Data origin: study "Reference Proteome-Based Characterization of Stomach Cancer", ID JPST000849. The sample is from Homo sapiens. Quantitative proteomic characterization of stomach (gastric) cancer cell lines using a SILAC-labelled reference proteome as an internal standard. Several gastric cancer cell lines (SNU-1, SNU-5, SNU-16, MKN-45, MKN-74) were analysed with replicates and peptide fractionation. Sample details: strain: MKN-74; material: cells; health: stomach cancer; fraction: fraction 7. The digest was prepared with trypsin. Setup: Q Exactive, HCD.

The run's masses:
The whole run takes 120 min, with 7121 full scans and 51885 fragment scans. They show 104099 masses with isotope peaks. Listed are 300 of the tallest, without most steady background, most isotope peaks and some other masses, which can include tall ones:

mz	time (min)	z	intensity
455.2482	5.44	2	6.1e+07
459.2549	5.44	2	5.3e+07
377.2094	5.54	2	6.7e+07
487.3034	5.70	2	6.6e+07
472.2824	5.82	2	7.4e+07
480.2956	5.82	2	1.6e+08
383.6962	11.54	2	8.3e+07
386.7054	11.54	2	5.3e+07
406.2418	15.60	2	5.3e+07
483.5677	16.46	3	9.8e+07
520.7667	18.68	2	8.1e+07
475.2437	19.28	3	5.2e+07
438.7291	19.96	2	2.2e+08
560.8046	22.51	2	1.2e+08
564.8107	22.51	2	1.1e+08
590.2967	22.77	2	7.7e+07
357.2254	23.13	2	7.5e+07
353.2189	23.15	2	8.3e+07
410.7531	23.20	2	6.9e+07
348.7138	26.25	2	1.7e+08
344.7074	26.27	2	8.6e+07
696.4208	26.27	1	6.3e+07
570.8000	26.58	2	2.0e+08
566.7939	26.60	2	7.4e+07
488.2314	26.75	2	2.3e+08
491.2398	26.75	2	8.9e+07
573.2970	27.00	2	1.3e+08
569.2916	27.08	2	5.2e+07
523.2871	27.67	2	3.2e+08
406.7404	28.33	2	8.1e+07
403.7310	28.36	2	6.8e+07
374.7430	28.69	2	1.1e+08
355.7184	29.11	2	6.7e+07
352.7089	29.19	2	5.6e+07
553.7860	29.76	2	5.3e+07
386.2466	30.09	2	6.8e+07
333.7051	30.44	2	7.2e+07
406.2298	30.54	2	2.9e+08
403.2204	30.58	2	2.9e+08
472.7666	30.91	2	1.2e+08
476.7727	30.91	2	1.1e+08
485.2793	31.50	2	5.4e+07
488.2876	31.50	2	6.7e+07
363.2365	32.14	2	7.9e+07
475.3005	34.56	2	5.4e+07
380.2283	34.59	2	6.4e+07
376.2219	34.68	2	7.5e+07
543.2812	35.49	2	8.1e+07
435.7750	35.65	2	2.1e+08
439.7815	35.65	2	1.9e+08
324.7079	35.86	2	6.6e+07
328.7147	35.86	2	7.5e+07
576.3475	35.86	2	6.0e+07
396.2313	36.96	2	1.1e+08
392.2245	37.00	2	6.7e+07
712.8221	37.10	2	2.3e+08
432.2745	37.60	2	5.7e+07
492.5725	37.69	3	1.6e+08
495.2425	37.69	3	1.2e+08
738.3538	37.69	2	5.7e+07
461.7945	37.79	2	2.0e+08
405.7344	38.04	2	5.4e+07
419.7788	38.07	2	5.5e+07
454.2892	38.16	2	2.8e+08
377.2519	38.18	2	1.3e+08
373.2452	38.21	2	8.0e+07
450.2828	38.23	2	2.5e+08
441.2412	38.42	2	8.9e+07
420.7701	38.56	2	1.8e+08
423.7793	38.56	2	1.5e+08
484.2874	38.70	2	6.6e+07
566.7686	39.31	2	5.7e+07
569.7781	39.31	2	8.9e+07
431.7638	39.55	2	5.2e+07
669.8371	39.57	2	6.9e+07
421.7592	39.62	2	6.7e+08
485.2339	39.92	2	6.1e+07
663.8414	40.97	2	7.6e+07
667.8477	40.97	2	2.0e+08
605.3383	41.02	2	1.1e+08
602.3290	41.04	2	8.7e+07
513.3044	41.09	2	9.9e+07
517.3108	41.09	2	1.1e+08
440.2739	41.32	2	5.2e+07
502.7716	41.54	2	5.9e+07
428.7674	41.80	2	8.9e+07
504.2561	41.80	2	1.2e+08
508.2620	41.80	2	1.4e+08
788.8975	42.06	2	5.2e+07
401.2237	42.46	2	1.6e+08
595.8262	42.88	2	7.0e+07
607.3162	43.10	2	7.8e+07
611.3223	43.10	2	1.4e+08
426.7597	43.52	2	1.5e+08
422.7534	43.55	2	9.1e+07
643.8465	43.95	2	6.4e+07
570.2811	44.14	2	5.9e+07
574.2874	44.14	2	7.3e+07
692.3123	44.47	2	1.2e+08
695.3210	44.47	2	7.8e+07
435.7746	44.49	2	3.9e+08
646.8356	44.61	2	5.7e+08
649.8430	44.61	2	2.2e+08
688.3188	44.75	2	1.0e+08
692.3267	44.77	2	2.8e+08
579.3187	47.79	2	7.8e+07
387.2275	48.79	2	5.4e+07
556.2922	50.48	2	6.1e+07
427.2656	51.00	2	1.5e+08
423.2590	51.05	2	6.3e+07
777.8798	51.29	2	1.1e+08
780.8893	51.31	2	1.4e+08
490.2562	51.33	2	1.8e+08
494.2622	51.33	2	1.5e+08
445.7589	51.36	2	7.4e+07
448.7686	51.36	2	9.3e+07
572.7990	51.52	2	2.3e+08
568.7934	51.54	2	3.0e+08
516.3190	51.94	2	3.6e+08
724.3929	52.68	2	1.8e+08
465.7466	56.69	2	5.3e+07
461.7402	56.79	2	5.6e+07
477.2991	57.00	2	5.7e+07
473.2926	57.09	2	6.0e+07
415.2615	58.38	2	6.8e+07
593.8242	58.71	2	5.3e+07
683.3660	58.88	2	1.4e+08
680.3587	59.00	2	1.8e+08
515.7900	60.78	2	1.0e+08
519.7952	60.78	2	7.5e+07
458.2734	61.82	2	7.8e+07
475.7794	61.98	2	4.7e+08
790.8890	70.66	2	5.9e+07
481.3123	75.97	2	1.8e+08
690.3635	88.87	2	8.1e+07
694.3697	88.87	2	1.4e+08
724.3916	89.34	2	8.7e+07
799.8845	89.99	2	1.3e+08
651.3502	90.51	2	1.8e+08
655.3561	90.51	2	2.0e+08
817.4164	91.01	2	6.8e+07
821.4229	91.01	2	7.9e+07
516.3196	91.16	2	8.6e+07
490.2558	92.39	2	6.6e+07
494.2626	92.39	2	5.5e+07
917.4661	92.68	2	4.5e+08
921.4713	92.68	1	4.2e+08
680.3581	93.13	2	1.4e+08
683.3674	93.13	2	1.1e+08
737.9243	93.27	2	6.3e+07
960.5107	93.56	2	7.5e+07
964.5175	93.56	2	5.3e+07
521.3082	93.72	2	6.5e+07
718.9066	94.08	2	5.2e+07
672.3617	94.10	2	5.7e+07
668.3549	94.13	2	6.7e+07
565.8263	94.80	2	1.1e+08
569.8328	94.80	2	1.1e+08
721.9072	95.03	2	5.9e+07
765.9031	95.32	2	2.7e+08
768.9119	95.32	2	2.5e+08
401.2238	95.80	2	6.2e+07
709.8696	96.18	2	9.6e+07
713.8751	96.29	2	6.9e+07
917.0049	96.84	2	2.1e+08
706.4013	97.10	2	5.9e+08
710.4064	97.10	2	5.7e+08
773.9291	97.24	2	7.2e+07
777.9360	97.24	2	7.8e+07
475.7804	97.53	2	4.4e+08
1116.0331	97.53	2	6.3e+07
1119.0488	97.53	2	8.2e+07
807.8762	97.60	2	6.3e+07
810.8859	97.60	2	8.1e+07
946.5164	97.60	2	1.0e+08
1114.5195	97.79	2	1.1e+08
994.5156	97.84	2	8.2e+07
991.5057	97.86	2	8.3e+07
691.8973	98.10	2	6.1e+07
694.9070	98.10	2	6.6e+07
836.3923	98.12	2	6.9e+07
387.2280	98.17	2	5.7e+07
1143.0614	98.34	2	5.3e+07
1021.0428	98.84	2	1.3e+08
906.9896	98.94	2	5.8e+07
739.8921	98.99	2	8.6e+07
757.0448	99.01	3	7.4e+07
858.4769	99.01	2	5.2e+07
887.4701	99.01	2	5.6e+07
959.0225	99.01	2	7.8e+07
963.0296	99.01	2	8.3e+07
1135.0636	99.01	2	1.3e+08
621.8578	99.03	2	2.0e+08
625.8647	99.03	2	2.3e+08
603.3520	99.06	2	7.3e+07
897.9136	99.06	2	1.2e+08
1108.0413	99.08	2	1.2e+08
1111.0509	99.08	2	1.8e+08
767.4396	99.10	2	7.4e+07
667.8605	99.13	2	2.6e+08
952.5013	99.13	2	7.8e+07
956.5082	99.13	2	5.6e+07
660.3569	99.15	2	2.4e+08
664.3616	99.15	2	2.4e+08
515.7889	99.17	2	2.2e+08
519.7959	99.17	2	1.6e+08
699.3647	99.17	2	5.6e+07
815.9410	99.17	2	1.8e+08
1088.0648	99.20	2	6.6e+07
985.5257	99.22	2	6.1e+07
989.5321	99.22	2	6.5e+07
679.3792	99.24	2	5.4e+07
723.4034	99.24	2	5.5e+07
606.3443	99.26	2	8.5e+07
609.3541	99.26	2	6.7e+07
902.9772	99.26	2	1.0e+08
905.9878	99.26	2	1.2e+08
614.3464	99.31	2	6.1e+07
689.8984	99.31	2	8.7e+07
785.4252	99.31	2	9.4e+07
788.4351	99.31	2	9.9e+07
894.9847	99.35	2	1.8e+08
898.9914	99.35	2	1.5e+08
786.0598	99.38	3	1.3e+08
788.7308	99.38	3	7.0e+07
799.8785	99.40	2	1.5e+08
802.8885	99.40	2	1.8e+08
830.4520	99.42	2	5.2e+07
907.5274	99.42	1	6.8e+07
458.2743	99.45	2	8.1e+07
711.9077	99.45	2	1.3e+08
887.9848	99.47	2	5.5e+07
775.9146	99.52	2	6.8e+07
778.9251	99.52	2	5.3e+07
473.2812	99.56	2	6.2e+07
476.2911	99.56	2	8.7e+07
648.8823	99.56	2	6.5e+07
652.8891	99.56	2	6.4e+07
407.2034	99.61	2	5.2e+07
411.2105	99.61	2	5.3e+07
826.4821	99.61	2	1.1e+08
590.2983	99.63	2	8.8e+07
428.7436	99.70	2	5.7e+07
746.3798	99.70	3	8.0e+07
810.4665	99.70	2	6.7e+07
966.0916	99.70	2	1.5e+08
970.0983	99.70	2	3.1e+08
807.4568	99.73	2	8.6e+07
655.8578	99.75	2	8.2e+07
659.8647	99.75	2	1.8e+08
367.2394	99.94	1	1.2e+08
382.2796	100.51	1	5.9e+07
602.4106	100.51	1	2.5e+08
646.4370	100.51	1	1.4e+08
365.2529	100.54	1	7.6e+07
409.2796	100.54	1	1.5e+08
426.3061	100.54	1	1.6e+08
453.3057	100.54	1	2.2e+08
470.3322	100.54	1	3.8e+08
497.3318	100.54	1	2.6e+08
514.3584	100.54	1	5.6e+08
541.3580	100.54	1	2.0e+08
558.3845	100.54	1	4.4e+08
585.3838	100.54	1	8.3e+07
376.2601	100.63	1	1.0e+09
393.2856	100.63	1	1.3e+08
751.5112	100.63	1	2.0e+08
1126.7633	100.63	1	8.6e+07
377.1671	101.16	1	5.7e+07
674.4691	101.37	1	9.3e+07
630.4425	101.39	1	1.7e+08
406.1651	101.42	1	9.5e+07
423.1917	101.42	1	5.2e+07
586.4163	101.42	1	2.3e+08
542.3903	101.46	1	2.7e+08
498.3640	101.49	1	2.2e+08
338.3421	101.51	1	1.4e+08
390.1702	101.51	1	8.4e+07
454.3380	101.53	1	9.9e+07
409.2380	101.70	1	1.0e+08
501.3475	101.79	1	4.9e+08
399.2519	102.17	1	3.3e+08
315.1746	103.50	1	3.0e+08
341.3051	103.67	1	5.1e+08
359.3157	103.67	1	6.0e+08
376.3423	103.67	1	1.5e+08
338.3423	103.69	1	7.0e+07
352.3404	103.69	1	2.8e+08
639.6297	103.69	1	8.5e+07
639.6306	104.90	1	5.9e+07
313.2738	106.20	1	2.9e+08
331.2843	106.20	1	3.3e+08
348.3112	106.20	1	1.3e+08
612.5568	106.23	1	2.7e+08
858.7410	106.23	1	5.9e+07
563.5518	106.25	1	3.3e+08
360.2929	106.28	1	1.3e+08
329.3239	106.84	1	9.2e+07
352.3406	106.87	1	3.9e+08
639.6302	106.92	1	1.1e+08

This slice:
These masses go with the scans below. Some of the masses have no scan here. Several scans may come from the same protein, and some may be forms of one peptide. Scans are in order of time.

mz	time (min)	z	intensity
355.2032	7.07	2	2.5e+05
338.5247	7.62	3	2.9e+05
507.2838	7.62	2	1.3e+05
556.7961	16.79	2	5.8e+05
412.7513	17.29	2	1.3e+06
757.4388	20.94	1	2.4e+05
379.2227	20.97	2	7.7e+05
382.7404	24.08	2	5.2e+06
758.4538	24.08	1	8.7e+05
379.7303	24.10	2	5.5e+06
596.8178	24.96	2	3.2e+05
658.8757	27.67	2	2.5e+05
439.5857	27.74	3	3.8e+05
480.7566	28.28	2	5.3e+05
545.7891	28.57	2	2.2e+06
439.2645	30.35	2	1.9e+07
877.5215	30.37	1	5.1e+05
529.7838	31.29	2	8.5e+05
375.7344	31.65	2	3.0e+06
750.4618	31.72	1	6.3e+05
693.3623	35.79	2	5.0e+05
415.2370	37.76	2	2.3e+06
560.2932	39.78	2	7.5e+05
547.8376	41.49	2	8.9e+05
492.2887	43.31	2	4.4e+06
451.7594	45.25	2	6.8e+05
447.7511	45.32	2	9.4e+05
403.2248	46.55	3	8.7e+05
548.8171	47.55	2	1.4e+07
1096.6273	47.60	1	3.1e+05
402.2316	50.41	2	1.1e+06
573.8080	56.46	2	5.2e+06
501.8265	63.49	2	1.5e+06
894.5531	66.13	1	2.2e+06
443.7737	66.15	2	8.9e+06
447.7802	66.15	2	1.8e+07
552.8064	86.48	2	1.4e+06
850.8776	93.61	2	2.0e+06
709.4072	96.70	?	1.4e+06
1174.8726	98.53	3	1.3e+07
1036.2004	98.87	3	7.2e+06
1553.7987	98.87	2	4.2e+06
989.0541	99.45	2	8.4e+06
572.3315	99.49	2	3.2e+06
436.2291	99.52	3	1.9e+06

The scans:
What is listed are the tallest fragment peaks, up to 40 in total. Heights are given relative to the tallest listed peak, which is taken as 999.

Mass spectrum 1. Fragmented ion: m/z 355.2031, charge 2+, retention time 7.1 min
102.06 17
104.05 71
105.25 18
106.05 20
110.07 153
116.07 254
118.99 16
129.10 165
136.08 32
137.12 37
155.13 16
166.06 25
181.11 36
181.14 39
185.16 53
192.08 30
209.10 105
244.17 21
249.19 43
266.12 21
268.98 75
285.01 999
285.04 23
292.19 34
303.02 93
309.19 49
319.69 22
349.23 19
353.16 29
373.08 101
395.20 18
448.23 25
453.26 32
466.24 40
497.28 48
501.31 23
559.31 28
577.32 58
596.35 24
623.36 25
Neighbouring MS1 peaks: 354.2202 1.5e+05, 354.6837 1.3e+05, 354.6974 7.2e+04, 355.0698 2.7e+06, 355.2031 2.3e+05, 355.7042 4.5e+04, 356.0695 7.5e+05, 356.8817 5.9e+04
Peptide candidates:
- AHGSLKP [0.99]
From: Protein HTATIP2 (HTATIP2, Q9BUP3)
Identified fragments: 110.07 [immonium H], 116.07 [y1], 181.11 [a2], 209.10 [b2], 244.17 [y2], 266.12 [b3], 319.69 [y6^2+], 353.16 [b4], 395.20 [int. HGSL], 448.23 [b5-18], 466.24 [b5], 501.31 [y5]

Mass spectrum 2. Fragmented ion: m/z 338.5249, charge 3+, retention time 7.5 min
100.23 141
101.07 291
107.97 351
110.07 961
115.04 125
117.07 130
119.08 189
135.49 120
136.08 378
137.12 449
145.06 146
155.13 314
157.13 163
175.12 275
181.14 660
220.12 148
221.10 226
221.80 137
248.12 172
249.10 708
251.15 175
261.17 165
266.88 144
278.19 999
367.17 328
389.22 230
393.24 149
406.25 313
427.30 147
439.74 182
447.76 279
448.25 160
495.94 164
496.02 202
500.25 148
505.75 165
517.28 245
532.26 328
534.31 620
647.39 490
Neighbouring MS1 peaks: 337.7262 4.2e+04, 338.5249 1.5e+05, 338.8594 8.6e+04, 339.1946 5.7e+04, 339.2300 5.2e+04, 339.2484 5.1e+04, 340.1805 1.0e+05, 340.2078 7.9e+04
Peptide candidates:
- TQHIQQPR[Label:13C(6)] [0.99]
From: Death-associated protein 1 (DAP, P51397)
Identified fragments: 101.07 [immonium Q], 110.07 [immonium H], 181.14 [y1], 251.15 [int. HI], 261.17 [y2-17], 278.19 [y2], 367.17 [b3], 389.22 [y3-17], 406.25 [y3], 448.25 [y7-17^2+], 517.28 [y4-17], 534.31 [y4], 647.39 [y5]

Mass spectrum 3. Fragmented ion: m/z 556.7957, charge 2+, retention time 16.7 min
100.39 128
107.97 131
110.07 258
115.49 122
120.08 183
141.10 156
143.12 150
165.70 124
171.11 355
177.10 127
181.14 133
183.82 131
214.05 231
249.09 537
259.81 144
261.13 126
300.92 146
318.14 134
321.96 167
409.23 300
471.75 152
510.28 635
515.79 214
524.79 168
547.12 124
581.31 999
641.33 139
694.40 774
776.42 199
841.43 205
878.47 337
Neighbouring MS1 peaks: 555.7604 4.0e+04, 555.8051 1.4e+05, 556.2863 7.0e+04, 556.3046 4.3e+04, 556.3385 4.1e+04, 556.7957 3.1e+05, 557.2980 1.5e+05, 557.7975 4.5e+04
Peptide candidates:
- VATM[Oxidation]LATGGNR[Label:13C(6)] [0.99]
From: Growth hormone-inducible transmembrane protein (GHITM, Q9H3K2)
Identified fragments: 143.12 [a2], 171.11 [b2], 181.14 [y1], 249.09 [int. TM[Oxidation]], 261.13 [int. M[Oxidation]L], 409.23 [y4], 471.75 [y9^2+], 510.28 [y5], 581.31 [y6], 694.40 [y7], 841.43 [y8]

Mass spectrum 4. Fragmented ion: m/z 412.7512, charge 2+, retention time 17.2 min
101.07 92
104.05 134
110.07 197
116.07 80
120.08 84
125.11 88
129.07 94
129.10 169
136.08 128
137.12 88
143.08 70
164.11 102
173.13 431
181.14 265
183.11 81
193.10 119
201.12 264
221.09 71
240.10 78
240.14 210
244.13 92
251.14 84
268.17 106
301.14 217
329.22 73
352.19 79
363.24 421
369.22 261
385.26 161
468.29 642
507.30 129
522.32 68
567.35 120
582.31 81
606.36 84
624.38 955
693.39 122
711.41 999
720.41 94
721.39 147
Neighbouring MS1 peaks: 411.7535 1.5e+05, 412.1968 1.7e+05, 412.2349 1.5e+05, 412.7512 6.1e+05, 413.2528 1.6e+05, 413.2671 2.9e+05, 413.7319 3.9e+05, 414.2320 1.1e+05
Peptide candidates:
- LSGVVTSR[Label:13C(6)] [0.99]
From: Ladinin-1 (LAD1, O00515)
Identified fragments: 164.11 [y1-17], 173.13 [a2], 181.14 [y1], 183.11 [b2-18], 201.12 [b2], 240.14 [b3-18], 244.13 [int. SGV], 251.14 [y2-17], 268.17 [y2], 352.19 [y3-17], 369.22 [y3], 468.29 [y4], 567.35 [y5], 624.38 [y6], 693.39 [y7-18], 711.41 [y7]

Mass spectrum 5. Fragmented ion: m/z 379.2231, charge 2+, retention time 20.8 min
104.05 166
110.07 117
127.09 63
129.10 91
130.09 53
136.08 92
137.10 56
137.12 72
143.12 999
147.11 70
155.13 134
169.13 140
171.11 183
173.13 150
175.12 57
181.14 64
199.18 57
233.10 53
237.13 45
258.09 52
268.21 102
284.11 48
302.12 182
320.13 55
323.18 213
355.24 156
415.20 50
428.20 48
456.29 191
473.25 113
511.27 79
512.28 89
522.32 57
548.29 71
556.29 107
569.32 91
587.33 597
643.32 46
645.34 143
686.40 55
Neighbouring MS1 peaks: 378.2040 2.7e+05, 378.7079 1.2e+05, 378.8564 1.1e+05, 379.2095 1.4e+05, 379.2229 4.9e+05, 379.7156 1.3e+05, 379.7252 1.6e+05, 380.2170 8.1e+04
Peptide candidates:
- AVMTSIK[Label:13C(6)15N(2)] [0.99]
From: Isoleucine--tRNA ligase, cytoplasmic (IARS1, P41252)
Identified fragments: 104.05 [immonium M], 137.12 [y1-18], 143.12 [a2], 155.13 [y1], 171.11 [b2], 233.10 [int. MT], 268.21 [y2], 302.12 [int. MTS-18], 320.13 [int. MTS], 355.24 [y3], 456.29 [y4], 569.32 [y5-18], 587.33 [y5], 686.40 [y6]

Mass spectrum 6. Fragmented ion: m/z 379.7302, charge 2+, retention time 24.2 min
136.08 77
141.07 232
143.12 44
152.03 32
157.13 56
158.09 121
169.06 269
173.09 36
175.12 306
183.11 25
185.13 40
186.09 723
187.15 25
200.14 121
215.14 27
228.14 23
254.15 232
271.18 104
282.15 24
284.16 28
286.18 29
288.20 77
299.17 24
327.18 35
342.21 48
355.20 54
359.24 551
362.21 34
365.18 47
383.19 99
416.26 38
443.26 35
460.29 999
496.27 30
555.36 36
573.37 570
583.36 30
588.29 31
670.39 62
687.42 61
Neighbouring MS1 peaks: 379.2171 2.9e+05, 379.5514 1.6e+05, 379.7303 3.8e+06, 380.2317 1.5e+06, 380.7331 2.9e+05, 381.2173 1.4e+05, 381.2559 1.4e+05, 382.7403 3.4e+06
Peptide candidates:
- ANITAIR [0.95]
From: T-complex protein 1 subunit gamma (CCT3, P49368) (or a close relative)
Identified fragments: 157.13 [int. AI-28], 158.09 [a2], 169.06 [b2-17], 173.09 [int. TA], 175.12 [y1], 185.13 [int. AI], 186.09 [b2], 187.15 [int. IT-28], 200.14 [int. NI-28], 215.14 [int. IT], 228.14 [int. NI], 271.18 [a3], 282.15 [b3-17], 286.18 [int. ITA], 288.20 [y2], 299.17 [b3], 342.21 [y3-17], 359.24 [y3], 383.19 [b4-17], 443.26 [y4-17], 460.29 [y4], 555.36 [y5-18], 573.37 [y5], 670.39 [y6-17], 687.42 [y6]

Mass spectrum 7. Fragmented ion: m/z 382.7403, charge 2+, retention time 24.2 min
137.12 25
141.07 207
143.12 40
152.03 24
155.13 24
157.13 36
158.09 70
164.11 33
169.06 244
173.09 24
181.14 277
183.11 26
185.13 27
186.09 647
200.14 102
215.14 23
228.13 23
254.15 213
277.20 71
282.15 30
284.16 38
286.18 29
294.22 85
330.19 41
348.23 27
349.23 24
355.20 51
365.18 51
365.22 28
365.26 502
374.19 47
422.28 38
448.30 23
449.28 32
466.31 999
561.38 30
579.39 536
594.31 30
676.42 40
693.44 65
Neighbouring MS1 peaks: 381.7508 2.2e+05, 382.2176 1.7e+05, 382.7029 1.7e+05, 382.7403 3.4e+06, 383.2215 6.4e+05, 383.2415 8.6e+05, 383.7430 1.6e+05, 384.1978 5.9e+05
Relative to scan 6, the neutral mass is about 6.02 Da heavier. The peaks in common include that scan's b2. Moved by the same mass: that scan's y1 to 181.14, y2 to 294.22, y3 to 365.26, y4 to 466.31, y5 to 579.39.
Peptide candidates:
- ANITAIR[Label:13C(6)] [0.98]
From: T-complex protein 1 subunit gamma (CCT3, P49368) (or a close relative)
Identified fragments: 157.13 [int. AI-28], 158.09 [a2], 164.11 [y1-17], 169.06 [b2-17], 173.09 [int. TA], 181.14 [y1], 185.13 [int. AI], 186.09 [b2], 200.14 [int. NI-28], 215.14 [int. IT], 228.13 [int. NI], 277.20 [y2-17], 282.15 [b3-17], 286.18 [int. ITA], 294.22 [y2], 348.23 [y3-17], 365.26 [y3], 448.30 [y4-18], 449.28 [y4-17], 466.31 [y4], 561.38 [y5-18], 579.39 [y5], 676.42 [y6-17], 693.44 [y6]

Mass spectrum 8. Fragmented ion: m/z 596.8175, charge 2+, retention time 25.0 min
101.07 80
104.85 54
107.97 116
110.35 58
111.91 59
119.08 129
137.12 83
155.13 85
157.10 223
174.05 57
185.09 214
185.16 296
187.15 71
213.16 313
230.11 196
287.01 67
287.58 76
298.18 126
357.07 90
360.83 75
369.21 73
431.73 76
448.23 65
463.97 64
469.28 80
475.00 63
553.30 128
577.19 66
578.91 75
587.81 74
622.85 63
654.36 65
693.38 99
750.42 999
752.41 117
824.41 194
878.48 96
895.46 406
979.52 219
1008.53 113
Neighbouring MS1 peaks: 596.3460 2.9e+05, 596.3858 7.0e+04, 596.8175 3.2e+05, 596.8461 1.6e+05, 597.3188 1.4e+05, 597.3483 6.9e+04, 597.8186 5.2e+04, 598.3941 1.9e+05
Peptide candidates:
- SPLAMSHASGVK[Label:13C(6)15N(2)] [0.99]
From: Lysine-rich nucleolar protein 1 (KNOP1, Q1ED39)
Identified fragments: 137.12 [y1-18], 155.13 [y1], 157.10 [a2], 185.09 [b2], 298.18 [b3], 369.21 [b4], 448.23 [y9^2+], 469.28 [y5], 553.30 [y11^2+], 587.81 [prec-18^2+], 693.38 [y7], 824.41 [y8], 895.46 [y9], 1008.53 [y10]

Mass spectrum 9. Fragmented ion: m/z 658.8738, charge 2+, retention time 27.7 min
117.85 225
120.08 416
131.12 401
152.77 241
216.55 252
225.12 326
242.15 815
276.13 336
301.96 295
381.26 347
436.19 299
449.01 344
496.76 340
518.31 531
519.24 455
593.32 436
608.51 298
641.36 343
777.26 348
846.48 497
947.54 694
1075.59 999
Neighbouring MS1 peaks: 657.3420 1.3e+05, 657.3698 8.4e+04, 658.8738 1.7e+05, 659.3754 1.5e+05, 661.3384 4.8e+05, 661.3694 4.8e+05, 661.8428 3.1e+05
Peptide candidates:
- LQQTQSLHSLR[Label:13C(6)] [0.99]
From: DNA fragmentation factor subunit alpha (DFFA, O00273)
Identified fragments: 225.12 [b2-17], 242.15 [b2], 381.26 [y3], 518.31 [y4], 593.32 [y10-18^2+], 846.48 [y7], 947.54 [y8], 1075.59 [y9]

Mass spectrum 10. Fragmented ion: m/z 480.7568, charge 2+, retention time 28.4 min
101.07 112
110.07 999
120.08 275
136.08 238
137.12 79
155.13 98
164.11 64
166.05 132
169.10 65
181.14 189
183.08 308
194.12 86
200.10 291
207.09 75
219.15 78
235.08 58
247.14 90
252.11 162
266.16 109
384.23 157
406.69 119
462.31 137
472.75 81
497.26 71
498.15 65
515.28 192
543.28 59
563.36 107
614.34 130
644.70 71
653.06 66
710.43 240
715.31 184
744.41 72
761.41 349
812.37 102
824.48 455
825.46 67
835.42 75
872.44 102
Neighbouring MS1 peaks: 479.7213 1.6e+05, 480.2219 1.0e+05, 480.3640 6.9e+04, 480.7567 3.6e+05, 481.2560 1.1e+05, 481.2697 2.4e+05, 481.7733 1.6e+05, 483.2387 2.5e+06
Peptide candidates:
- AQFVMTQK[Label:13C(6)15N(2)] [0.99]
From: Telomere length regulation protein TEL2 homolog (TELO2, Q9Y4R8)
Identified fragments: 101.07 [immonium Q], 120.08 [immonium F], 137.12 [y1-18], 155.13 [y1], 183.08 [b2-17], 200.10 [b2], 266.16 [y2-17], 384.23 [y3], 497.26 [y4-18], 515.28 [y4], 614.34 [y5], 761.41 [y6], 872.44 [y7-17]

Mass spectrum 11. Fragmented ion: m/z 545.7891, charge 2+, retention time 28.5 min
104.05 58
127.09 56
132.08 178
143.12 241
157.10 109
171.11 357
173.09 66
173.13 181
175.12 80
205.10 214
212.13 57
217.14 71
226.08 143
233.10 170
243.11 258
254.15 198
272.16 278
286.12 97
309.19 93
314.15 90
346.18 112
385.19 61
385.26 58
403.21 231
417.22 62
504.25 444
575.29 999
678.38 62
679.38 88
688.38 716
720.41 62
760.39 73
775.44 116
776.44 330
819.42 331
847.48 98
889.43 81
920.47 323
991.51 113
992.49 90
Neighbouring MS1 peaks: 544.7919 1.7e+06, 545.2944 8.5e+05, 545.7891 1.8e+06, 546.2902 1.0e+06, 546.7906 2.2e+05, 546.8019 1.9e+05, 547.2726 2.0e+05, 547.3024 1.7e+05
Peptide candidates:
- VATMLATGGNR [0.99]
From: Growth hormone-inducible transmembrane protein (GHITM, Q9H3K2)
Identified fragments: 104.05 [immonium M], 143.12 [a2], 171.11 [b2], 173.09 [int. AT], 175.12 [y1], 205.10 [int. TM-28], 233.10 [int. TM], 254.15 [b3-18], 272.16 [b3], 346.18 [y3], 385.19 [b4-18], 403.21 [b4], 417.22 [int. ATML], 504.25 [y5], 575.29 [y6], 688.38 [b7], 819.42 [y8], 920.47 [y9], 991.51 [y10]

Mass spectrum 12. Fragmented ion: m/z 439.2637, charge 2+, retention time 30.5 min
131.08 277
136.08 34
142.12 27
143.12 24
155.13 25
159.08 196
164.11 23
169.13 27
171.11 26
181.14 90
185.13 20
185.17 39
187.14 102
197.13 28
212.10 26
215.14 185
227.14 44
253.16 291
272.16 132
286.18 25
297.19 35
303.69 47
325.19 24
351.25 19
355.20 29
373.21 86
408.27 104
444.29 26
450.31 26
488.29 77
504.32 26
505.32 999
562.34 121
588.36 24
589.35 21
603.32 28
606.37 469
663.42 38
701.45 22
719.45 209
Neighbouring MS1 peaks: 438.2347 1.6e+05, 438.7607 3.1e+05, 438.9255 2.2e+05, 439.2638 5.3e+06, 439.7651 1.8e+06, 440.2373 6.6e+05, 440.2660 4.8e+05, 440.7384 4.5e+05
Peptide candidates:
- SAITPGGLR[Label:13C(6)] [0.99]
From: Serine hydroxymethyltransferase, mitochondrial (SHMT2, P34897)
Identified fragments: 131.08 [a2], 143.12 [int. GL-28], 159.08 [b2], 164.11 [y1-17], 171.11 [int. GL], 181.14 [y1], 185.13 [int. AI], 187.14 [int. IT-28], 197.13 [int. IT-18], 212.10 [int. PGG], 215.14 [int. IT], 253.16 [y5^2+], 272.16 [b3], 286.18 [int. AIT], 303.69 [y6^2+], 325.19 [int. PGGL], 355.20 [b4-18], 373.21 [b4], 408.27 [y4], 488.29 [y5-17], 505.32 [y5], 588.36 [y6-18], 606.37 [y6], 701.45 [y7-18], 719.45 [y7]

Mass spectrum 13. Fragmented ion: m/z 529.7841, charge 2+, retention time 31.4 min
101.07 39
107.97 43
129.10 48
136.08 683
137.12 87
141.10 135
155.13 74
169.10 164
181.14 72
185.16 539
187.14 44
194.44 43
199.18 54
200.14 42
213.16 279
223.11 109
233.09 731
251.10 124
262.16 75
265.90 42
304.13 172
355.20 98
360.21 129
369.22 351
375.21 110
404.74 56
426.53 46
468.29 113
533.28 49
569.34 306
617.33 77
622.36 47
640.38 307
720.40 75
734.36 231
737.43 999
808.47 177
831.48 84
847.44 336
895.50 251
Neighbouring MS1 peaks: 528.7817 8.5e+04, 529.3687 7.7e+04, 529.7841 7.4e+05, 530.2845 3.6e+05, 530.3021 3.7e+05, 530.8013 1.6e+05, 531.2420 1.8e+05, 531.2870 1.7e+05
Peptide candidates:
- YSAPATLSSR[Label:13C(6)] [0.99]
From: PDZ and LIM domain protein 2 (PDLIM2, Q96JY6)
Identified fragments: 136.08 [immonium Y], 141.10 [int. AP-28], 169.10 [int. AP], 181.14 [y1], 223.11 [a2], 233.09 [b2-18], 251.10 [b2], 304.13 [b3-18], 355.20 [y3], 360.21 [y7-18^2+], 369.22 [y7^2+], 404.74 [y8^2+], 468.29 [y4], 569.34 [y5], 622.36 [y6-18], 640.38 [y6], 720.40 [y7-17], 737.43 [y7], 808.47 [y8], 895.50 [y9]

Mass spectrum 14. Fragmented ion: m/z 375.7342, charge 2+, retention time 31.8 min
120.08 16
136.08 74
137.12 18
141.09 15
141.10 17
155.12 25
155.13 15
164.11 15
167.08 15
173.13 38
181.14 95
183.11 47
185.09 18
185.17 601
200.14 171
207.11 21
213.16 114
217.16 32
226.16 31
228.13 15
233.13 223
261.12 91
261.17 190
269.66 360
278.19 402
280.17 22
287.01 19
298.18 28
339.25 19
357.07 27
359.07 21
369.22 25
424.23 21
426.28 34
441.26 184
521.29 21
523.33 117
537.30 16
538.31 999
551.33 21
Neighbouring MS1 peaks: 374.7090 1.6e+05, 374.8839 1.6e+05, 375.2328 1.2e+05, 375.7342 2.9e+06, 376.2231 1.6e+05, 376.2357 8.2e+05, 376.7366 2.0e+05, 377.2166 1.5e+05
Peptide candidates:
- NLPSLAK[Label:13C(6)15N(2)] [0.85]
- something else [0.15]
From: Ladinin-1 (LAD1, O00515)
Identified fragments: 137.12 [y1-18], 155.13 [y1], 200.14 [a2], 226.16 [y2], 228.13 [b2], 339.25 [y3], 426.28 [y4], 523.33 [y5]

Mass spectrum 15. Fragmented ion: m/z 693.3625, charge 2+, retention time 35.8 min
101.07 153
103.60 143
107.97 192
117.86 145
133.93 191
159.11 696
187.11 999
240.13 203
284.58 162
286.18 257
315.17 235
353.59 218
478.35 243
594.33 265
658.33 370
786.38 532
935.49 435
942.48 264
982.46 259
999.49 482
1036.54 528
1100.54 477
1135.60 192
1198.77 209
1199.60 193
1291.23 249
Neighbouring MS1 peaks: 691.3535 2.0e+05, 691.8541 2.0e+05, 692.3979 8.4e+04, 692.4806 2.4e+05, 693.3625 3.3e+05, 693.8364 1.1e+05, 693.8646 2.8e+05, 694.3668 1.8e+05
Peptide candidates:
- SVVTGGVQSVM[Oxidation]GSR[Label:13C(6)] [0.90]
From: Perilipin-3 (PLIN3, O60664)
Identified fragments: 101.07 [immonium Q], 159.11 [a2], 187.11 [b2], 286.18 [b3], 315.17 [int. VQS], 658.33 [y6], 786.38 [y7], 942.48 [y9], 982.46 [y10-17], 999.49 [y10], 1036.54 [y11-64], 1100.54 [y11], 1199.60 [y12]

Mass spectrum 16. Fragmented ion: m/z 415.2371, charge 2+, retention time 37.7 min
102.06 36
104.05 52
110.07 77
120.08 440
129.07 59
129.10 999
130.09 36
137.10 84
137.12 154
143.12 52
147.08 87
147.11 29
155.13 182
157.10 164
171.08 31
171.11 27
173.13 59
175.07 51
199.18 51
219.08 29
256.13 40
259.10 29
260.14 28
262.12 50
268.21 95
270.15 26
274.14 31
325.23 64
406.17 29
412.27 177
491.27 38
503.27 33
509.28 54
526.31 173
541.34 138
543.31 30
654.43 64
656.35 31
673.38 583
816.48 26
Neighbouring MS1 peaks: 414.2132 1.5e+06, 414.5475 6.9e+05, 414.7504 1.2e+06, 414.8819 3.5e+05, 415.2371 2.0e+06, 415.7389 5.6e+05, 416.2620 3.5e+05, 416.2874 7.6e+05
Peptide candidates:
- GVFNSGLK[Label:13C(6)15N(2)] [0.99]
From: Succinate--CoA ligase [GDP-forming] subunit beta, mitochondrial (SUCLG2, Q96I99)
Identified fragments: 120.08 [immonium F], 129.10 [a2], 137.12 [y1-18], 143.12 [int. GL-28], 155.13 [y1], 157.10 [b2], 171.11 [int. GL], 259.10 [int. NSG], 262.12 [int. FN], 268.21 [y2], 325.23 [y3], 406.17 [int. FNSG], 412.27 [y4], 509.28 [y5-17], 526.31 [y5], 656.35 [y6-17], 673.38 [y6]

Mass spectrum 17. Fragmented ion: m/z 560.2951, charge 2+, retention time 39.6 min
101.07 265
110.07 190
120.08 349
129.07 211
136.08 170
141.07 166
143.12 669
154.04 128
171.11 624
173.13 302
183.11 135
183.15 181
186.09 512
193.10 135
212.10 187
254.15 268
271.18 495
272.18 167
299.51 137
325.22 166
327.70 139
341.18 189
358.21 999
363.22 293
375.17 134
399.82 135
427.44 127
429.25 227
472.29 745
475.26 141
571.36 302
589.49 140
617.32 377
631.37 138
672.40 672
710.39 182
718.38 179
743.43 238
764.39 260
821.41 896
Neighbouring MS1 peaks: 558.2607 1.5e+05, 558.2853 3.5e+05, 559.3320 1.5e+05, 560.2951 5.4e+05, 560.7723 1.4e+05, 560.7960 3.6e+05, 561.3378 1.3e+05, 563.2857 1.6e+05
Peptide candidates:
- GAGLGFSTAPNK [0.99]
From: Lysine-rich nucleolar protein 1 (KNOP1, Q1ED39)
Identified fragments: 101.07 [a2], 120.08 [immonium F], 129.07 [b2], 186.09 [b3], 341.18 [y3-17], 358.21 [y3], 429.25 [y4], 617.32 [y6], 764.39 [y7], 821.41 [y8]

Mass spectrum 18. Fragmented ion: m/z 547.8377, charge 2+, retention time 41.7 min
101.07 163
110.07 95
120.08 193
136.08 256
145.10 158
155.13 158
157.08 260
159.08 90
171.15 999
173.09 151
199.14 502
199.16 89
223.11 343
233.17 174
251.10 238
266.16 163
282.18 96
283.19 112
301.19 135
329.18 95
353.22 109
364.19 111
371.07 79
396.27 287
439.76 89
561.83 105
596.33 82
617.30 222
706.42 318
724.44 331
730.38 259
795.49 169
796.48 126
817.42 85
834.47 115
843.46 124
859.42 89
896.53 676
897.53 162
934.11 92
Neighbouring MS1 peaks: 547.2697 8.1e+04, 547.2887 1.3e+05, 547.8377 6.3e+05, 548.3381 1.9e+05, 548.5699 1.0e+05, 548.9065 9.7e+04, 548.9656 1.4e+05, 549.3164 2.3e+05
Peptide candidates:
- VVTAGSAILQK[Label:13C(6)15N(2)] [0.99]
From: Protein virilizer homolog (VIRMA, Q69YN4)
Identified fragments: 101.07 [immonium Q], 145.10 [int. TA-28], 155.13 [y1], 159.08 [int. SA], 171.15 [a2], 173.09 [int. TA], 199.14 [b2], 266.16 [y2-17], 282.18 [b3-18], 283.19 [y2], 329.18 [int. VTAG], 353.22 [b4-18], 396.27 [y3], 439.76 [y9-18^2+], 724.44 [y7], 795.49 [y8], 896.53 [y9]

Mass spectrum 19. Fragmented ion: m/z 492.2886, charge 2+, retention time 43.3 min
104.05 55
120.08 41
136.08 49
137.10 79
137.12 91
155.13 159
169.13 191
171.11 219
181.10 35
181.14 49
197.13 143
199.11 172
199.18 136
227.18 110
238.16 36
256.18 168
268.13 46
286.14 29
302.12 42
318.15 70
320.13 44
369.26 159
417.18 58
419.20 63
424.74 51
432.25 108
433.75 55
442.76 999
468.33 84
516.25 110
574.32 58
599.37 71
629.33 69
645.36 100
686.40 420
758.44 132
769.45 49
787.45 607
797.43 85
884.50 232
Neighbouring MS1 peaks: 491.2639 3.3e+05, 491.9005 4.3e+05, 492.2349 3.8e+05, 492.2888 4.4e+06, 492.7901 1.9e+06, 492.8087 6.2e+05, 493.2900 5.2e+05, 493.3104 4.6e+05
Peptide candidates:
- VPTSMVLTK[Label:13C(6)15N(2)] [0.99]
From: Mitochondrial antiviral-signaling protein (MAVS, Q7Z434)
Identified fragments: 104.05 [immonium M], 137.12 [y1-18], 155.13 [y1], 169.13 [a2], 171.11 [int. PT-28], 181.10 [int. PT-18], 197.13 [b2], 199.11 [int. PT], 238.16 [y2-18], 256.18 [y2], 268.13 [int. PTS-18], 286.14 [int. PTS], 302.12 [int. TSM-18], 318.15 [int. SMV], 320.13 [int. TSM], 369.26 [y3], 417.18 [int. PTSM], 419.20 [int. TSMV], 433.75 [y8-18^2+], 442.76 [y8^2+], 468.33 [y4], 516.25 [b5], 599.37 [y5], 629.33 [int. PTSMVL], 686.40 [y6], 769.45 [y7-18], 787.45 [y7], 884.50 [y8]

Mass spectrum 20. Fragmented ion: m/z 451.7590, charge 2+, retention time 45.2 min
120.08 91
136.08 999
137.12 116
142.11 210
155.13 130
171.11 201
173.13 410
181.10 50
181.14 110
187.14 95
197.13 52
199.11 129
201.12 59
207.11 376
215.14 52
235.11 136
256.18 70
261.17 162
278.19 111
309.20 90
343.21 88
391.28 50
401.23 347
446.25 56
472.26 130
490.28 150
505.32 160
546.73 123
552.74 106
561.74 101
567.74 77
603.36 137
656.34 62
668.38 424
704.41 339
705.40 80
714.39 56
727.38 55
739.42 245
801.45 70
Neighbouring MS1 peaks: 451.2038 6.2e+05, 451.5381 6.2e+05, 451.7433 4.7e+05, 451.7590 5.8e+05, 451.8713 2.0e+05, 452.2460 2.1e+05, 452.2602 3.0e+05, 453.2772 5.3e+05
Peptide candidates:
- TPTLFSTK[Label:13C(6)15N(2)] [0.99]
From: Threonine--tRNA ligase, mitochondrial (TARS2, Q9BW92)
Identified fragments: 120.08 [immonium F], 137.12 [y1-18], 155.13 [y1], 171.11 [a2], 181.10 [b2-18], 199.11 [b2], 256.18 [y2], 343.21 [y3], 401.23 [y7^2+], 472.26 [y4-18], 490.28 [y4], 603.36 [y5], 704.41 [y6]

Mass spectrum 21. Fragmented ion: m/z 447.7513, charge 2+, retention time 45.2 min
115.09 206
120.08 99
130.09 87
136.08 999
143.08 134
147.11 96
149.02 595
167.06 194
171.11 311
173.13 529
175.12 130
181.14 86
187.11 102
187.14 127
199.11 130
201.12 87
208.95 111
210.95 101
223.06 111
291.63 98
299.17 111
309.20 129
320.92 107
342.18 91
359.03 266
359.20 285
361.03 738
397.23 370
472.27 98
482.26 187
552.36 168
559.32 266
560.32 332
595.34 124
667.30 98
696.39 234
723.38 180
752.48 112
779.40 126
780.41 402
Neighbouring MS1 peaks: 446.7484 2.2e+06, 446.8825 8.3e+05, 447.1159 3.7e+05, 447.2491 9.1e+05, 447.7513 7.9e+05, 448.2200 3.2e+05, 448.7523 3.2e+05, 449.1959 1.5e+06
Against scan 20, this peptide measures about 8.02 Da lighter. Recurring here: scan 20's b2. Shifted by that mass, divided by the ion's charge: that scan's y1 to 147.11, y4 to 482.26, y5 to 595.34, y6 to 696.39, y7^2+ to 397.23.
Peptide candidates:
- TPTLFSTK [0.99]
From: Threonine--tRNA ligase, mitochondrial (TARS2, Q9BW92)
Identified fragments: 120.08 [immonium F], 130.09 [y1-17], 147.11 [y1], 171.11 [a2], 199.11 [b2], 397.23 [y7^2+], 482.26 [y4], 595.34 [y5], 696.39 [y6]

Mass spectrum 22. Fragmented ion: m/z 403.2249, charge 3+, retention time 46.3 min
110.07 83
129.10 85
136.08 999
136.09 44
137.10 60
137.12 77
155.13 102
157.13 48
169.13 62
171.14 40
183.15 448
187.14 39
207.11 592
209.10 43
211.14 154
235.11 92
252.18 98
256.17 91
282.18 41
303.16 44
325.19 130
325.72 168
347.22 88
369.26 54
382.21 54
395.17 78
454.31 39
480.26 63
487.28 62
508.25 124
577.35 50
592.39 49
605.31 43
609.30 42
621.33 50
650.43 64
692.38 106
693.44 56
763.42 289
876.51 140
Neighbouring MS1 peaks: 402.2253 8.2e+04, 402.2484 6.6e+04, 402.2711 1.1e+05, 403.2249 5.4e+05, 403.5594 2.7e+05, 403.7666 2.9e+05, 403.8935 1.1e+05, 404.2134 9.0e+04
Peptide candidates:
- AYPLADAHLTK[Label:13C(6)15N(2)] [0.99]
From: NHP2-like protein 1 (SNU13, P55769)
Identified fragments: 110.07 [immonium H], 136.08 [immonium Y], 137.12 [y1-18], 155.13 [y1], 183.15 [int. PL-28], 207.11 [a2], 209.10 [int. AH], 211.14 [int. PL], 235.11 [b2], 256.17 [y2], 282.18 [int. PLA], 325.19 [y9^3+], 369.26 [y3], 382.21 [y7^2+], 395.17 [int. ADAH], 487.28 [y9^2+], 577.35 [y5], 605.31 [int. PLADAH], 692.38 [y6], 763.42 [y7], 876.51 [y8]

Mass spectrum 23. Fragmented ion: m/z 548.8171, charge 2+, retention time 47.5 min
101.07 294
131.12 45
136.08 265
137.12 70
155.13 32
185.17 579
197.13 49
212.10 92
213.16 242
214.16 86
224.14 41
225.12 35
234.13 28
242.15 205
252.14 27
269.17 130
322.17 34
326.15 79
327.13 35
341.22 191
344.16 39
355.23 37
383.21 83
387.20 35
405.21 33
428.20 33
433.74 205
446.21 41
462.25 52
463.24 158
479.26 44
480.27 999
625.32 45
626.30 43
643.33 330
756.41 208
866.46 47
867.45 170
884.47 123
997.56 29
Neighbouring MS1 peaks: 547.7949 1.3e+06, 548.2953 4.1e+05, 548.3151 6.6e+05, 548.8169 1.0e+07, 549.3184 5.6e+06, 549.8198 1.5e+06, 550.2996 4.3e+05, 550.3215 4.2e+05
Peptide candidates:
- VLQLYPNNK[Label:13C(6)15N(2)] [0.99]
From: Peptidyl-prolyl cis-trans isomerase FKBP4 (FKBP4, Q02790)
Identified fragments: 101.07 [immonium Q], 136.08 [immonium Y], 137.12 [y1-18], 155.13 [y1], 185.17 [a2], 212.10 [int. PN], 213.16 [b2], 214.16 [int. LQ-28], 242.15 [int. LQ], 252.14 [y2-17], 269.17 [y2], 322.17 [y5^2+], 326.15 [int. PNN], 341.22 [b3], 355.23 [int. LQL], 383.21 [y3], 405.21 [int. QLY], 462.25 [y4-18], 463.24 [y4-17], 480.27 [y4], 626.30 [y5-17], 643.33 [y5], 756.41 [y6], 867.45 [y7-17], 884.47 [y7], 997.56 [y8]

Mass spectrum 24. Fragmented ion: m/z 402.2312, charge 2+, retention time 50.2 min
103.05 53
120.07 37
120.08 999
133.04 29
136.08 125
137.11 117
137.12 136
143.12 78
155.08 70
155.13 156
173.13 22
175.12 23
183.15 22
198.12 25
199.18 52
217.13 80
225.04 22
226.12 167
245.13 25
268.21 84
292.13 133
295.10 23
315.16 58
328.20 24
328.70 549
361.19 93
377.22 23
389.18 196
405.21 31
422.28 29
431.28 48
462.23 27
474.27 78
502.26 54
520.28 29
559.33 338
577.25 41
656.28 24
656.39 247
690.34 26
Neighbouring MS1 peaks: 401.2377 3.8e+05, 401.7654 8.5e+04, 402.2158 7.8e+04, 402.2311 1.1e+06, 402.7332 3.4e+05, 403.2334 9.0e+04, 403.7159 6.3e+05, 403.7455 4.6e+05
Peptide candidates:
- FPGAYLK[Label:13C(6)15N(2)] [0.99]
From: Isoleucine--tRNA ligase, cytoplasmic (IARS1, P41252)
Identified fragments: 120.08 [immonium F], 136.08 [immonium Y], 137.12 [y1-18], 155.08 [int. PG], 155.13 [y1], 217.13 [a2], 226.12 [int. PGA], 245.13 [b2], 268.21 [y2], 292.13 [int. GAY], 328.70 [y6^2+], 389.18 [int. PGAY], 405.21 [int. GAYL], 431.28 [y3], 559.33 [y5], 656.39 [y6]

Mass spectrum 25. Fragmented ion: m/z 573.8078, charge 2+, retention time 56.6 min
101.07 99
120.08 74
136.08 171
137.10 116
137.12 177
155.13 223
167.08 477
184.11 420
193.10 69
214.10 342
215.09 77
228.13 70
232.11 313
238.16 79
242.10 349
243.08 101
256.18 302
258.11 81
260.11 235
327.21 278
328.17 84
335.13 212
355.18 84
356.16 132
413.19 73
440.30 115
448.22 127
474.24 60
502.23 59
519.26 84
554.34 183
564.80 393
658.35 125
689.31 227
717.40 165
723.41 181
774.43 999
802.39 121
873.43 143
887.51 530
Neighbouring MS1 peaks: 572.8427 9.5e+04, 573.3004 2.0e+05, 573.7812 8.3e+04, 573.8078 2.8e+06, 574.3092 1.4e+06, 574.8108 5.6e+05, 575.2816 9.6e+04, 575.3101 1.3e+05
Peptide candidates:
- QMIGYNLATK[Label:13C(6)15N(2)] [0.99]
From: Succinate--CoA ligase [GDP-forming] subunit beta, mitochondrial (SUCLG2, Q96I99)
Identified fragments: 101.07 [a1], 136.08 [immonium Y], 137.12 [y1-18], 155.13 [y1], 228.13 [int. NL], 232.11 [a2], 238.16 [y2-18], 242.10 [b2-18], 243.08 [b2-17], 256.18 [y2], 260.11 [b2], 327.21 [y3], 335.13 [int. GYN], 355.18 [b3-18], 356.16 [b3-17], 413.19 [b4-17], 440.30 [y4], 448.22 [int. IGYN], 554.34 [y5], 564.80 [prec-18^2+], 689.31 [b6-18], 717.40 [y6], 774.43 [y7], 802.39 [b7-18], 873.43 [b8-18], 887.51 [y8]

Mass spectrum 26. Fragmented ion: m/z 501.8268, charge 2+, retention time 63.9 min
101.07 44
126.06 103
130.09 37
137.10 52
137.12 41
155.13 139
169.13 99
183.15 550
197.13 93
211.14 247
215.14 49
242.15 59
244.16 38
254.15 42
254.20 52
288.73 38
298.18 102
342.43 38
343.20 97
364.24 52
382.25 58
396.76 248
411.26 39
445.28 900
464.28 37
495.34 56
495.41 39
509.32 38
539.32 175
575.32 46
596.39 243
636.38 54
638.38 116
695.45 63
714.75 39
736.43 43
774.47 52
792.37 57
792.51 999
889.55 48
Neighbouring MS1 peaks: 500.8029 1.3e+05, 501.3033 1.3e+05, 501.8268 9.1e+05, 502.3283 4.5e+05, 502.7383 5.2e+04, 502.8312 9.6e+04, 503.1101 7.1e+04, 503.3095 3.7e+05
Peptide candidates:
- LPPVTLQVK[Label:13C(6)15N(2)] [0.99]
From: Ladinin-1 (LAD1, O00515)
Identified fragments: 101.07 [immonium Q], 137.12 [y1-18], 155.13 [y1], 169.13 [int. PV-28], 183.15 [a2], 197.13 [int. PV], 211.14 [b2], 215.14 [int. TL], 242.15 [int. LQ], 254.20 [y2], 298.18 [int. PVT], 343.20 [int. TLQ], 364.24 [y3-18], 382.25 [y3], 396.76 [y7^2+], 411.26 [int. PVTL], 445.28 [y8^2+], 495.34 [y4], 539.32 [int. PVTLQ], 596.39 [y5], 636.38 [int. PPVTLQ], 638.38 [int. PVTLQV], 695.45 [y6], 792.51 [y7], 889.55 [y8]

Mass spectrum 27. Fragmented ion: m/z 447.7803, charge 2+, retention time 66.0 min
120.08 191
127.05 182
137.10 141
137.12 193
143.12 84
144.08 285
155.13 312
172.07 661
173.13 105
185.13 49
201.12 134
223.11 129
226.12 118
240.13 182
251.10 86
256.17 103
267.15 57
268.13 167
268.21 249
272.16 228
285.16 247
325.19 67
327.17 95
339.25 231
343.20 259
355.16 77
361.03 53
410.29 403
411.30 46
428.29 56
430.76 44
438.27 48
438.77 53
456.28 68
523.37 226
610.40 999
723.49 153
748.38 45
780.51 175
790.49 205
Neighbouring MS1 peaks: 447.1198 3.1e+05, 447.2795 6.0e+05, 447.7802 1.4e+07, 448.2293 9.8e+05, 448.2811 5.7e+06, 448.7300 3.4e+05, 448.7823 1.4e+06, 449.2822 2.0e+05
Peptide candidates:
- NGLSLAALK[Label:13C(6)15N(2)] [0.99]
From: Histone H1.5 (H1-5, P16401)
Identified fragments: 137.12 [y1-18], 144.08 [a2], 155.13 [y1], 172.07 [b2], 173.13 [int. LS-28], 185.13 [int. LA], 201.12 [int. LS], 256.17 [int. LAA], 267.15 [b3-18], 268.13 [b3-17], 268.21 [y2], 272.16 [int. SLA], 285.16 [b3], 339.25 [y3], 343.20 [int. SLAA], 355.16 [b4-17], 410.29 [y4], 438.77 [prec-18^2+], 523.37 [y5], 610.40 [y6], 723.49 [y7], 780.51 [y8]

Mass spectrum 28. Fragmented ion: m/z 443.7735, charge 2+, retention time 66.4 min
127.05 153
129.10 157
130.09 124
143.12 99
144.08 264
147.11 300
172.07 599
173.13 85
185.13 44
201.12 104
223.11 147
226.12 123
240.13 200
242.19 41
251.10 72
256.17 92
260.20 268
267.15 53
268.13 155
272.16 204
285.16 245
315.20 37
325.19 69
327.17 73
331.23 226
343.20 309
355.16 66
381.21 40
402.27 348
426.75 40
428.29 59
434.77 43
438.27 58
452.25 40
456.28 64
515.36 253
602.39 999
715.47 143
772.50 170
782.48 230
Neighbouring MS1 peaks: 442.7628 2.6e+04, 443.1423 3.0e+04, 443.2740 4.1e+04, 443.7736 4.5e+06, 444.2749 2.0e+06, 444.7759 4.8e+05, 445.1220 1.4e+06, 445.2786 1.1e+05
Relative to scan 27, this peptide measures about 8.01 Da lighter. Shared peaks include that scan's b2 and b3. Moved by the same mass: that scan's y1 to 147.11, y2 to 260.20, y3 to 331.23, y4 to 402.27, y5 to 515.36.
Peptide candidates:
- NGLSLAALK [0.99]
From: Histone H1.5 (H1-5, P16401)
Identified fragments: 129.10 [y1-18], 130.09 [y1-17], 144.08 [a2], 147.11 [y1], 172.07 [b2], 173.13 [int. LS-28], 185.13 [int. LA], 201.12 [int. LS], 242.19 [y2-18], 256.17 [int. LAA], 260.20 [y2], 267.15 [b3-18], 268.13 [b3-17], 272.16 [int. SLA], 285.16 [b3], 331.23 [y3], 343.20 [int. SLAA], 355.16 [b4-17], 402.27 [y4], 434.77 [prec-18^2+], 515.36 [y5], 602.39 [y6], 715.47 [y7], 772.50 [y8]

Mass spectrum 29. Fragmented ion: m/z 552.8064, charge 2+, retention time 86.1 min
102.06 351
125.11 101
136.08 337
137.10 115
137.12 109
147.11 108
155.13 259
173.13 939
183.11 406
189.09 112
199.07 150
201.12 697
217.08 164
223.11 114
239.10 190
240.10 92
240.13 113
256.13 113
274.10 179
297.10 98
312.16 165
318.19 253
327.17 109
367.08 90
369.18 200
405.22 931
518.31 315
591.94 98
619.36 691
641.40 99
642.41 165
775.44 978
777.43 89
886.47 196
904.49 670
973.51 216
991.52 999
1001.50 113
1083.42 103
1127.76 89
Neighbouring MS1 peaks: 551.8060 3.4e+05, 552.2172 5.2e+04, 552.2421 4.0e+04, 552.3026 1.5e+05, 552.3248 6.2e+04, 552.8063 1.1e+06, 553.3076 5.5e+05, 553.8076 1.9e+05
Peptide candidates:
- LSEGVTISYK[Label:13C(6)15N(2)] [0.99]
From: Integrin beta-1 (ITGB1, P05556)
Identified fragments: 102.06 [immonium E], 136.08 [immonium Y], 137.12 [y1-18], 155.13 [y1], 173.13 [a2], 183.11 [b2-18], 189.09 [int. SE-28], 199.07 [int. SE-18], 201.12 [b2], 217.08 [int. SE], 274.10 [int. SEG], 312.16 [b3-18], 318.19 [y2], 369.18 [b4-18], 405.22 [y3], 518.31 [y4], 619.36 [y5], 775.44 [y7], 886.47 [y8-18], 904.49 [y8], 973.51 [y9-18], 991.52 [y9]

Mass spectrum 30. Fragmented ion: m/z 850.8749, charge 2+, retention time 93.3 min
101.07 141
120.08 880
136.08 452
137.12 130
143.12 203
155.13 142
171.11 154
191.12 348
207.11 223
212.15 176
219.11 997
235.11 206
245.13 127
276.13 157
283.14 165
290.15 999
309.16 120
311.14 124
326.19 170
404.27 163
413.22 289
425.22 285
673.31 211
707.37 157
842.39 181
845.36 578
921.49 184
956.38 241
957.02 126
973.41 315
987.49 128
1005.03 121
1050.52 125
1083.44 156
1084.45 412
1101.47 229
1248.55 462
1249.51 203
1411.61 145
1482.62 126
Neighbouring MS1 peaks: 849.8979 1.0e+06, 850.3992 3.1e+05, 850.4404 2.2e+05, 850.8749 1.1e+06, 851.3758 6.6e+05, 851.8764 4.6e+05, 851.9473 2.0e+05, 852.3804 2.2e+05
Peptide candidates:
- FAAYFQQGDMESNGK[Label:13C(6)15N(2)] [0.99]
From: Glucose-6-phosphate isomerase (GPI, P06744)
Identified fragments: 101.07 [immonium Q], 120.08 [immonium F], 136.08 [immonium Y], 137.12 [y1-18], 155.13 [y1], 191.12 [a2], 207.11 [int. AY-28], 212.15 [y2], 219.11 [b2], 235.11 [int. AY], 276.13 [int. FQ], 283.14 [int. YF-28], 290.15 [b3], 309.16 [y3-17], 311.14 [int. YF], 326.19 [y3], 413.22 [y4], 673.31 [y6], 845.36 [y8], 956.38 [y9-17], 973.41 [y9], 1084.45 [y10-17], 1101.47 [y10], 1248.55 [y11], 1411.61 [y12], 1482.62 [y13]

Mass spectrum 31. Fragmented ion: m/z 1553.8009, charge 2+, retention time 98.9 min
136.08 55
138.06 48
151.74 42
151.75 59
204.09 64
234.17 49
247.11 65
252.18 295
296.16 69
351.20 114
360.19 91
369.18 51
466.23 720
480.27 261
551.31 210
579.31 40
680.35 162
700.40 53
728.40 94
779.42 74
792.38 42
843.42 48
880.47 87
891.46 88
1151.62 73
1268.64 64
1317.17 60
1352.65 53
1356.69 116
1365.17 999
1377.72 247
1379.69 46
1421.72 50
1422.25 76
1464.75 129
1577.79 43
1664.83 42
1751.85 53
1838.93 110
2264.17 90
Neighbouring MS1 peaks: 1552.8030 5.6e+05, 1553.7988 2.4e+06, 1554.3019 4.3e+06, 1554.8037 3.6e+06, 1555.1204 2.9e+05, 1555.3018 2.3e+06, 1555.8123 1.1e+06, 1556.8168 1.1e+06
Peptide candidates:
- YTLPPGVDPTQVSSSLSPEGTLTVEAPMPK[Label:13C(6)15N(2)] [0.99]
From: Heat shock protein beta-1 (HSPB1, P04792)
Identified fragments: 136.08 [immonium Y], 234.17 [y2-18], 247.11 [b2-18], 252.18 [y2], 351.20 [int. PPGV], 360.19 [b3-18], 369.18 [int. PGVD], 466.23 [int. PPGVD], 480.27 [y4], 551.31 [y5], 680.35 [y6], 700.40 [a7], 728.40 [b7], 779.42 [y7], 843.42 [b8], 880.47 [y8], 1151.62 [y11], 1268.64 [b12], 1356.69 [y27-17^2+], 1365.17 [y27^2+], 1377.72 [y13], 1421.72 [y28^2+], 1464.75 [y14], 1664.83 [y16], 1838.93 [y18], 2264.17 [y22]

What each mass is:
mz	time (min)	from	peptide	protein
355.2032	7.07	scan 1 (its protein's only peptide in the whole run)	AHGSLKP	HTATIP2 (rests on one peptide)
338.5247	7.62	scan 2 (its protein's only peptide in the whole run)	TQHIQQPR[Label:13C(6)]	DAP (rests on one peptide)
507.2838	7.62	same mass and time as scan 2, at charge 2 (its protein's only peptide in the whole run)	TQHIQQPR[Label:13C(6)]	DAP (rests on one peptide)
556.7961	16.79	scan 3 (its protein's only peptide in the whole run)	VATM[Oxidation]LATGGNR[Label:13C(6)]	GHITM (rests on one peptide)
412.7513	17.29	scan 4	LSGVVTSR[Label:13C(6)]	LAD1
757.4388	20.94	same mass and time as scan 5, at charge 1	AVMTSIK[Label:13C(6)15N(2)]	IARS1
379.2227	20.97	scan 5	AVMTSIK[Label:13C(6)15N(2)]	IARS1
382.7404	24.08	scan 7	ANITAIR[Label:13C(6)]	CCT3 (or a close relative)
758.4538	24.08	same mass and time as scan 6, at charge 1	ANITAIR	CCT3 (or a close relative)
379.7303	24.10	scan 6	ANITAIR	CCT3 (or a close relative)
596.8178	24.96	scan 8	SPLAMSHASGVK[Label:13C(6)15N(2)]	KNOP1
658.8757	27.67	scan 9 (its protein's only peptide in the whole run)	LQQTQSLHSLR[Label:13C(6)]	DFFA (rests on one peptide)
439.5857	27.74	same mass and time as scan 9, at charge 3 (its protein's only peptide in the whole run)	LQQTQSLHSLR[Label:13C(6)]	DFFA (rests on one peptide)
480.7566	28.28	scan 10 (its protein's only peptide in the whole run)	AQFVMTQK[Label:13C(6)15N(2)]	TELO2 (rests on one peptide)
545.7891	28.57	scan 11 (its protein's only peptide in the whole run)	VATMLATGGNR	GHITM (rests on one peptide)
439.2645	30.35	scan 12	SAITPGGLR[Label:13C(6)]	SHMT2
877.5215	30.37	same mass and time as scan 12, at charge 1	SAITPGGLR[Label:13C(6)]	SHMT2
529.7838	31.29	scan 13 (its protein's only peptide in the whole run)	YSAPATLSSR[Label:13C(6)]	PDLIM2 (rests on one peptide)
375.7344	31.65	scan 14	NLPSLAK[Label:13C(6)15N(2)]	LAD1
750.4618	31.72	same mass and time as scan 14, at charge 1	NLPSLAK[Label:13C(6)15N(2)]	LAD1
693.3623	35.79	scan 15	SVVTGGVQSVM[Oxidation]GSR[Label:13C(6)]	PLIN3
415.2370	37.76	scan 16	GVFNSGLK[Label:13C(6)15N(2)]	SUCLG2
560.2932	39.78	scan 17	GAGLGFSTAPNK	KNOP1
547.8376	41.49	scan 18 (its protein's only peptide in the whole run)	VVTAGSAILQK[Label:13C(6)15N(2)]	VIRMA (rests on one peptide)
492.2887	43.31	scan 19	VPTSMVLTK[Label:13C(6)15N(2)]	MAVS
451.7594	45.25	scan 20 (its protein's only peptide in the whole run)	TPTLFSTK[Label:13C(6)15N(2)]	TARS2 (rests on one peptide)
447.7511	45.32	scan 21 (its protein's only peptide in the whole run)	TPTLFSTK	TARS2 (rests on one peptide)
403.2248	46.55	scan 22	AYPLADAHLTK[Label:13C(6)15N(2)]	SNU13
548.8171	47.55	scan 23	VLQLYPNNK[Label:13C(6)15N(2)]	FKBP4
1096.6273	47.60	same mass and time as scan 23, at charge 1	VLQLYPNNK[Label:13C(6)15N(2)]	FKBP4
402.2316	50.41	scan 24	FPGAYLK[Label:13C(6)15N(2)]	IARS1
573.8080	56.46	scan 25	QMIGYNLATK[Label:13C(6)15N(2)]	SUCLG2
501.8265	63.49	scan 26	LPPVTLQVK[Label:13C(6)15N(2)]	LAD1
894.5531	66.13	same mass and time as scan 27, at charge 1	NGLSLAALK[Label:13C(6)15N(2)]	H1-5
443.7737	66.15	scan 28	NGLSLAALK	H1-5
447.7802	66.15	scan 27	NGLSLAALK[Label:13C(6)15N(2)]	H1-5
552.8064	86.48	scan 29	LSEGVTISYK[Label:13C(6)15N(2)]	ITGB1
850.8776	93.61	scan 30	FAAYFQQGDMESNGK[Label:13C(6)15N(2)]	GPI
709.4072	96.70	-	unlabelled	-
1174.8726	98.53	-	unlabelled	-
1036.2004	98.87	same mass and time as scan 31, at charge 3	YTLPPGVDPTQVSSSLSPEGTLTVEAPMPK[Label:13C(6)15N(2)]	HSPB1
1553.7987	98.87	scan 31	YTLPPGVDPTQVSSSLSPEGTLTVEAPMPK[Label:13C(6)15N(2)]	HSPB1
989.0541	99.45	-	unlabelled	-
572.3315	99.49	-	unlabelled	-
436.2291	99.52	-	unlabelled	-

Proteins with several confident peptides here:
- Scans 4, 14 and 26: 3 peptides of Ladinin-1 (LAD1, O00515). These scans cover residues 317-323, 336-344 and 467-474 of its 517 residues.
- Scans 5 and 24: 2 peptides of Isoleucine--tRNA ligase, cytoplasmic (IARS1, P41252). These scans cover residues 279-285 and 911-917 of its 1262 residues.
- Scans 8 and 17: 2 peptides of Lysine-rich nucleolar protein 1 (KNOP1, Q1ED39). These scans cover residues 119-130 and 431-442 of its 458 residues.
- Scans 16 and 25: 2 peptides of Succinate--CoA ligase [GDP-forming] subunit beta, mitochondrial (SUCLG2, Q96I99). These scans cover residues 94-101 and 119-128 of its 432 residues.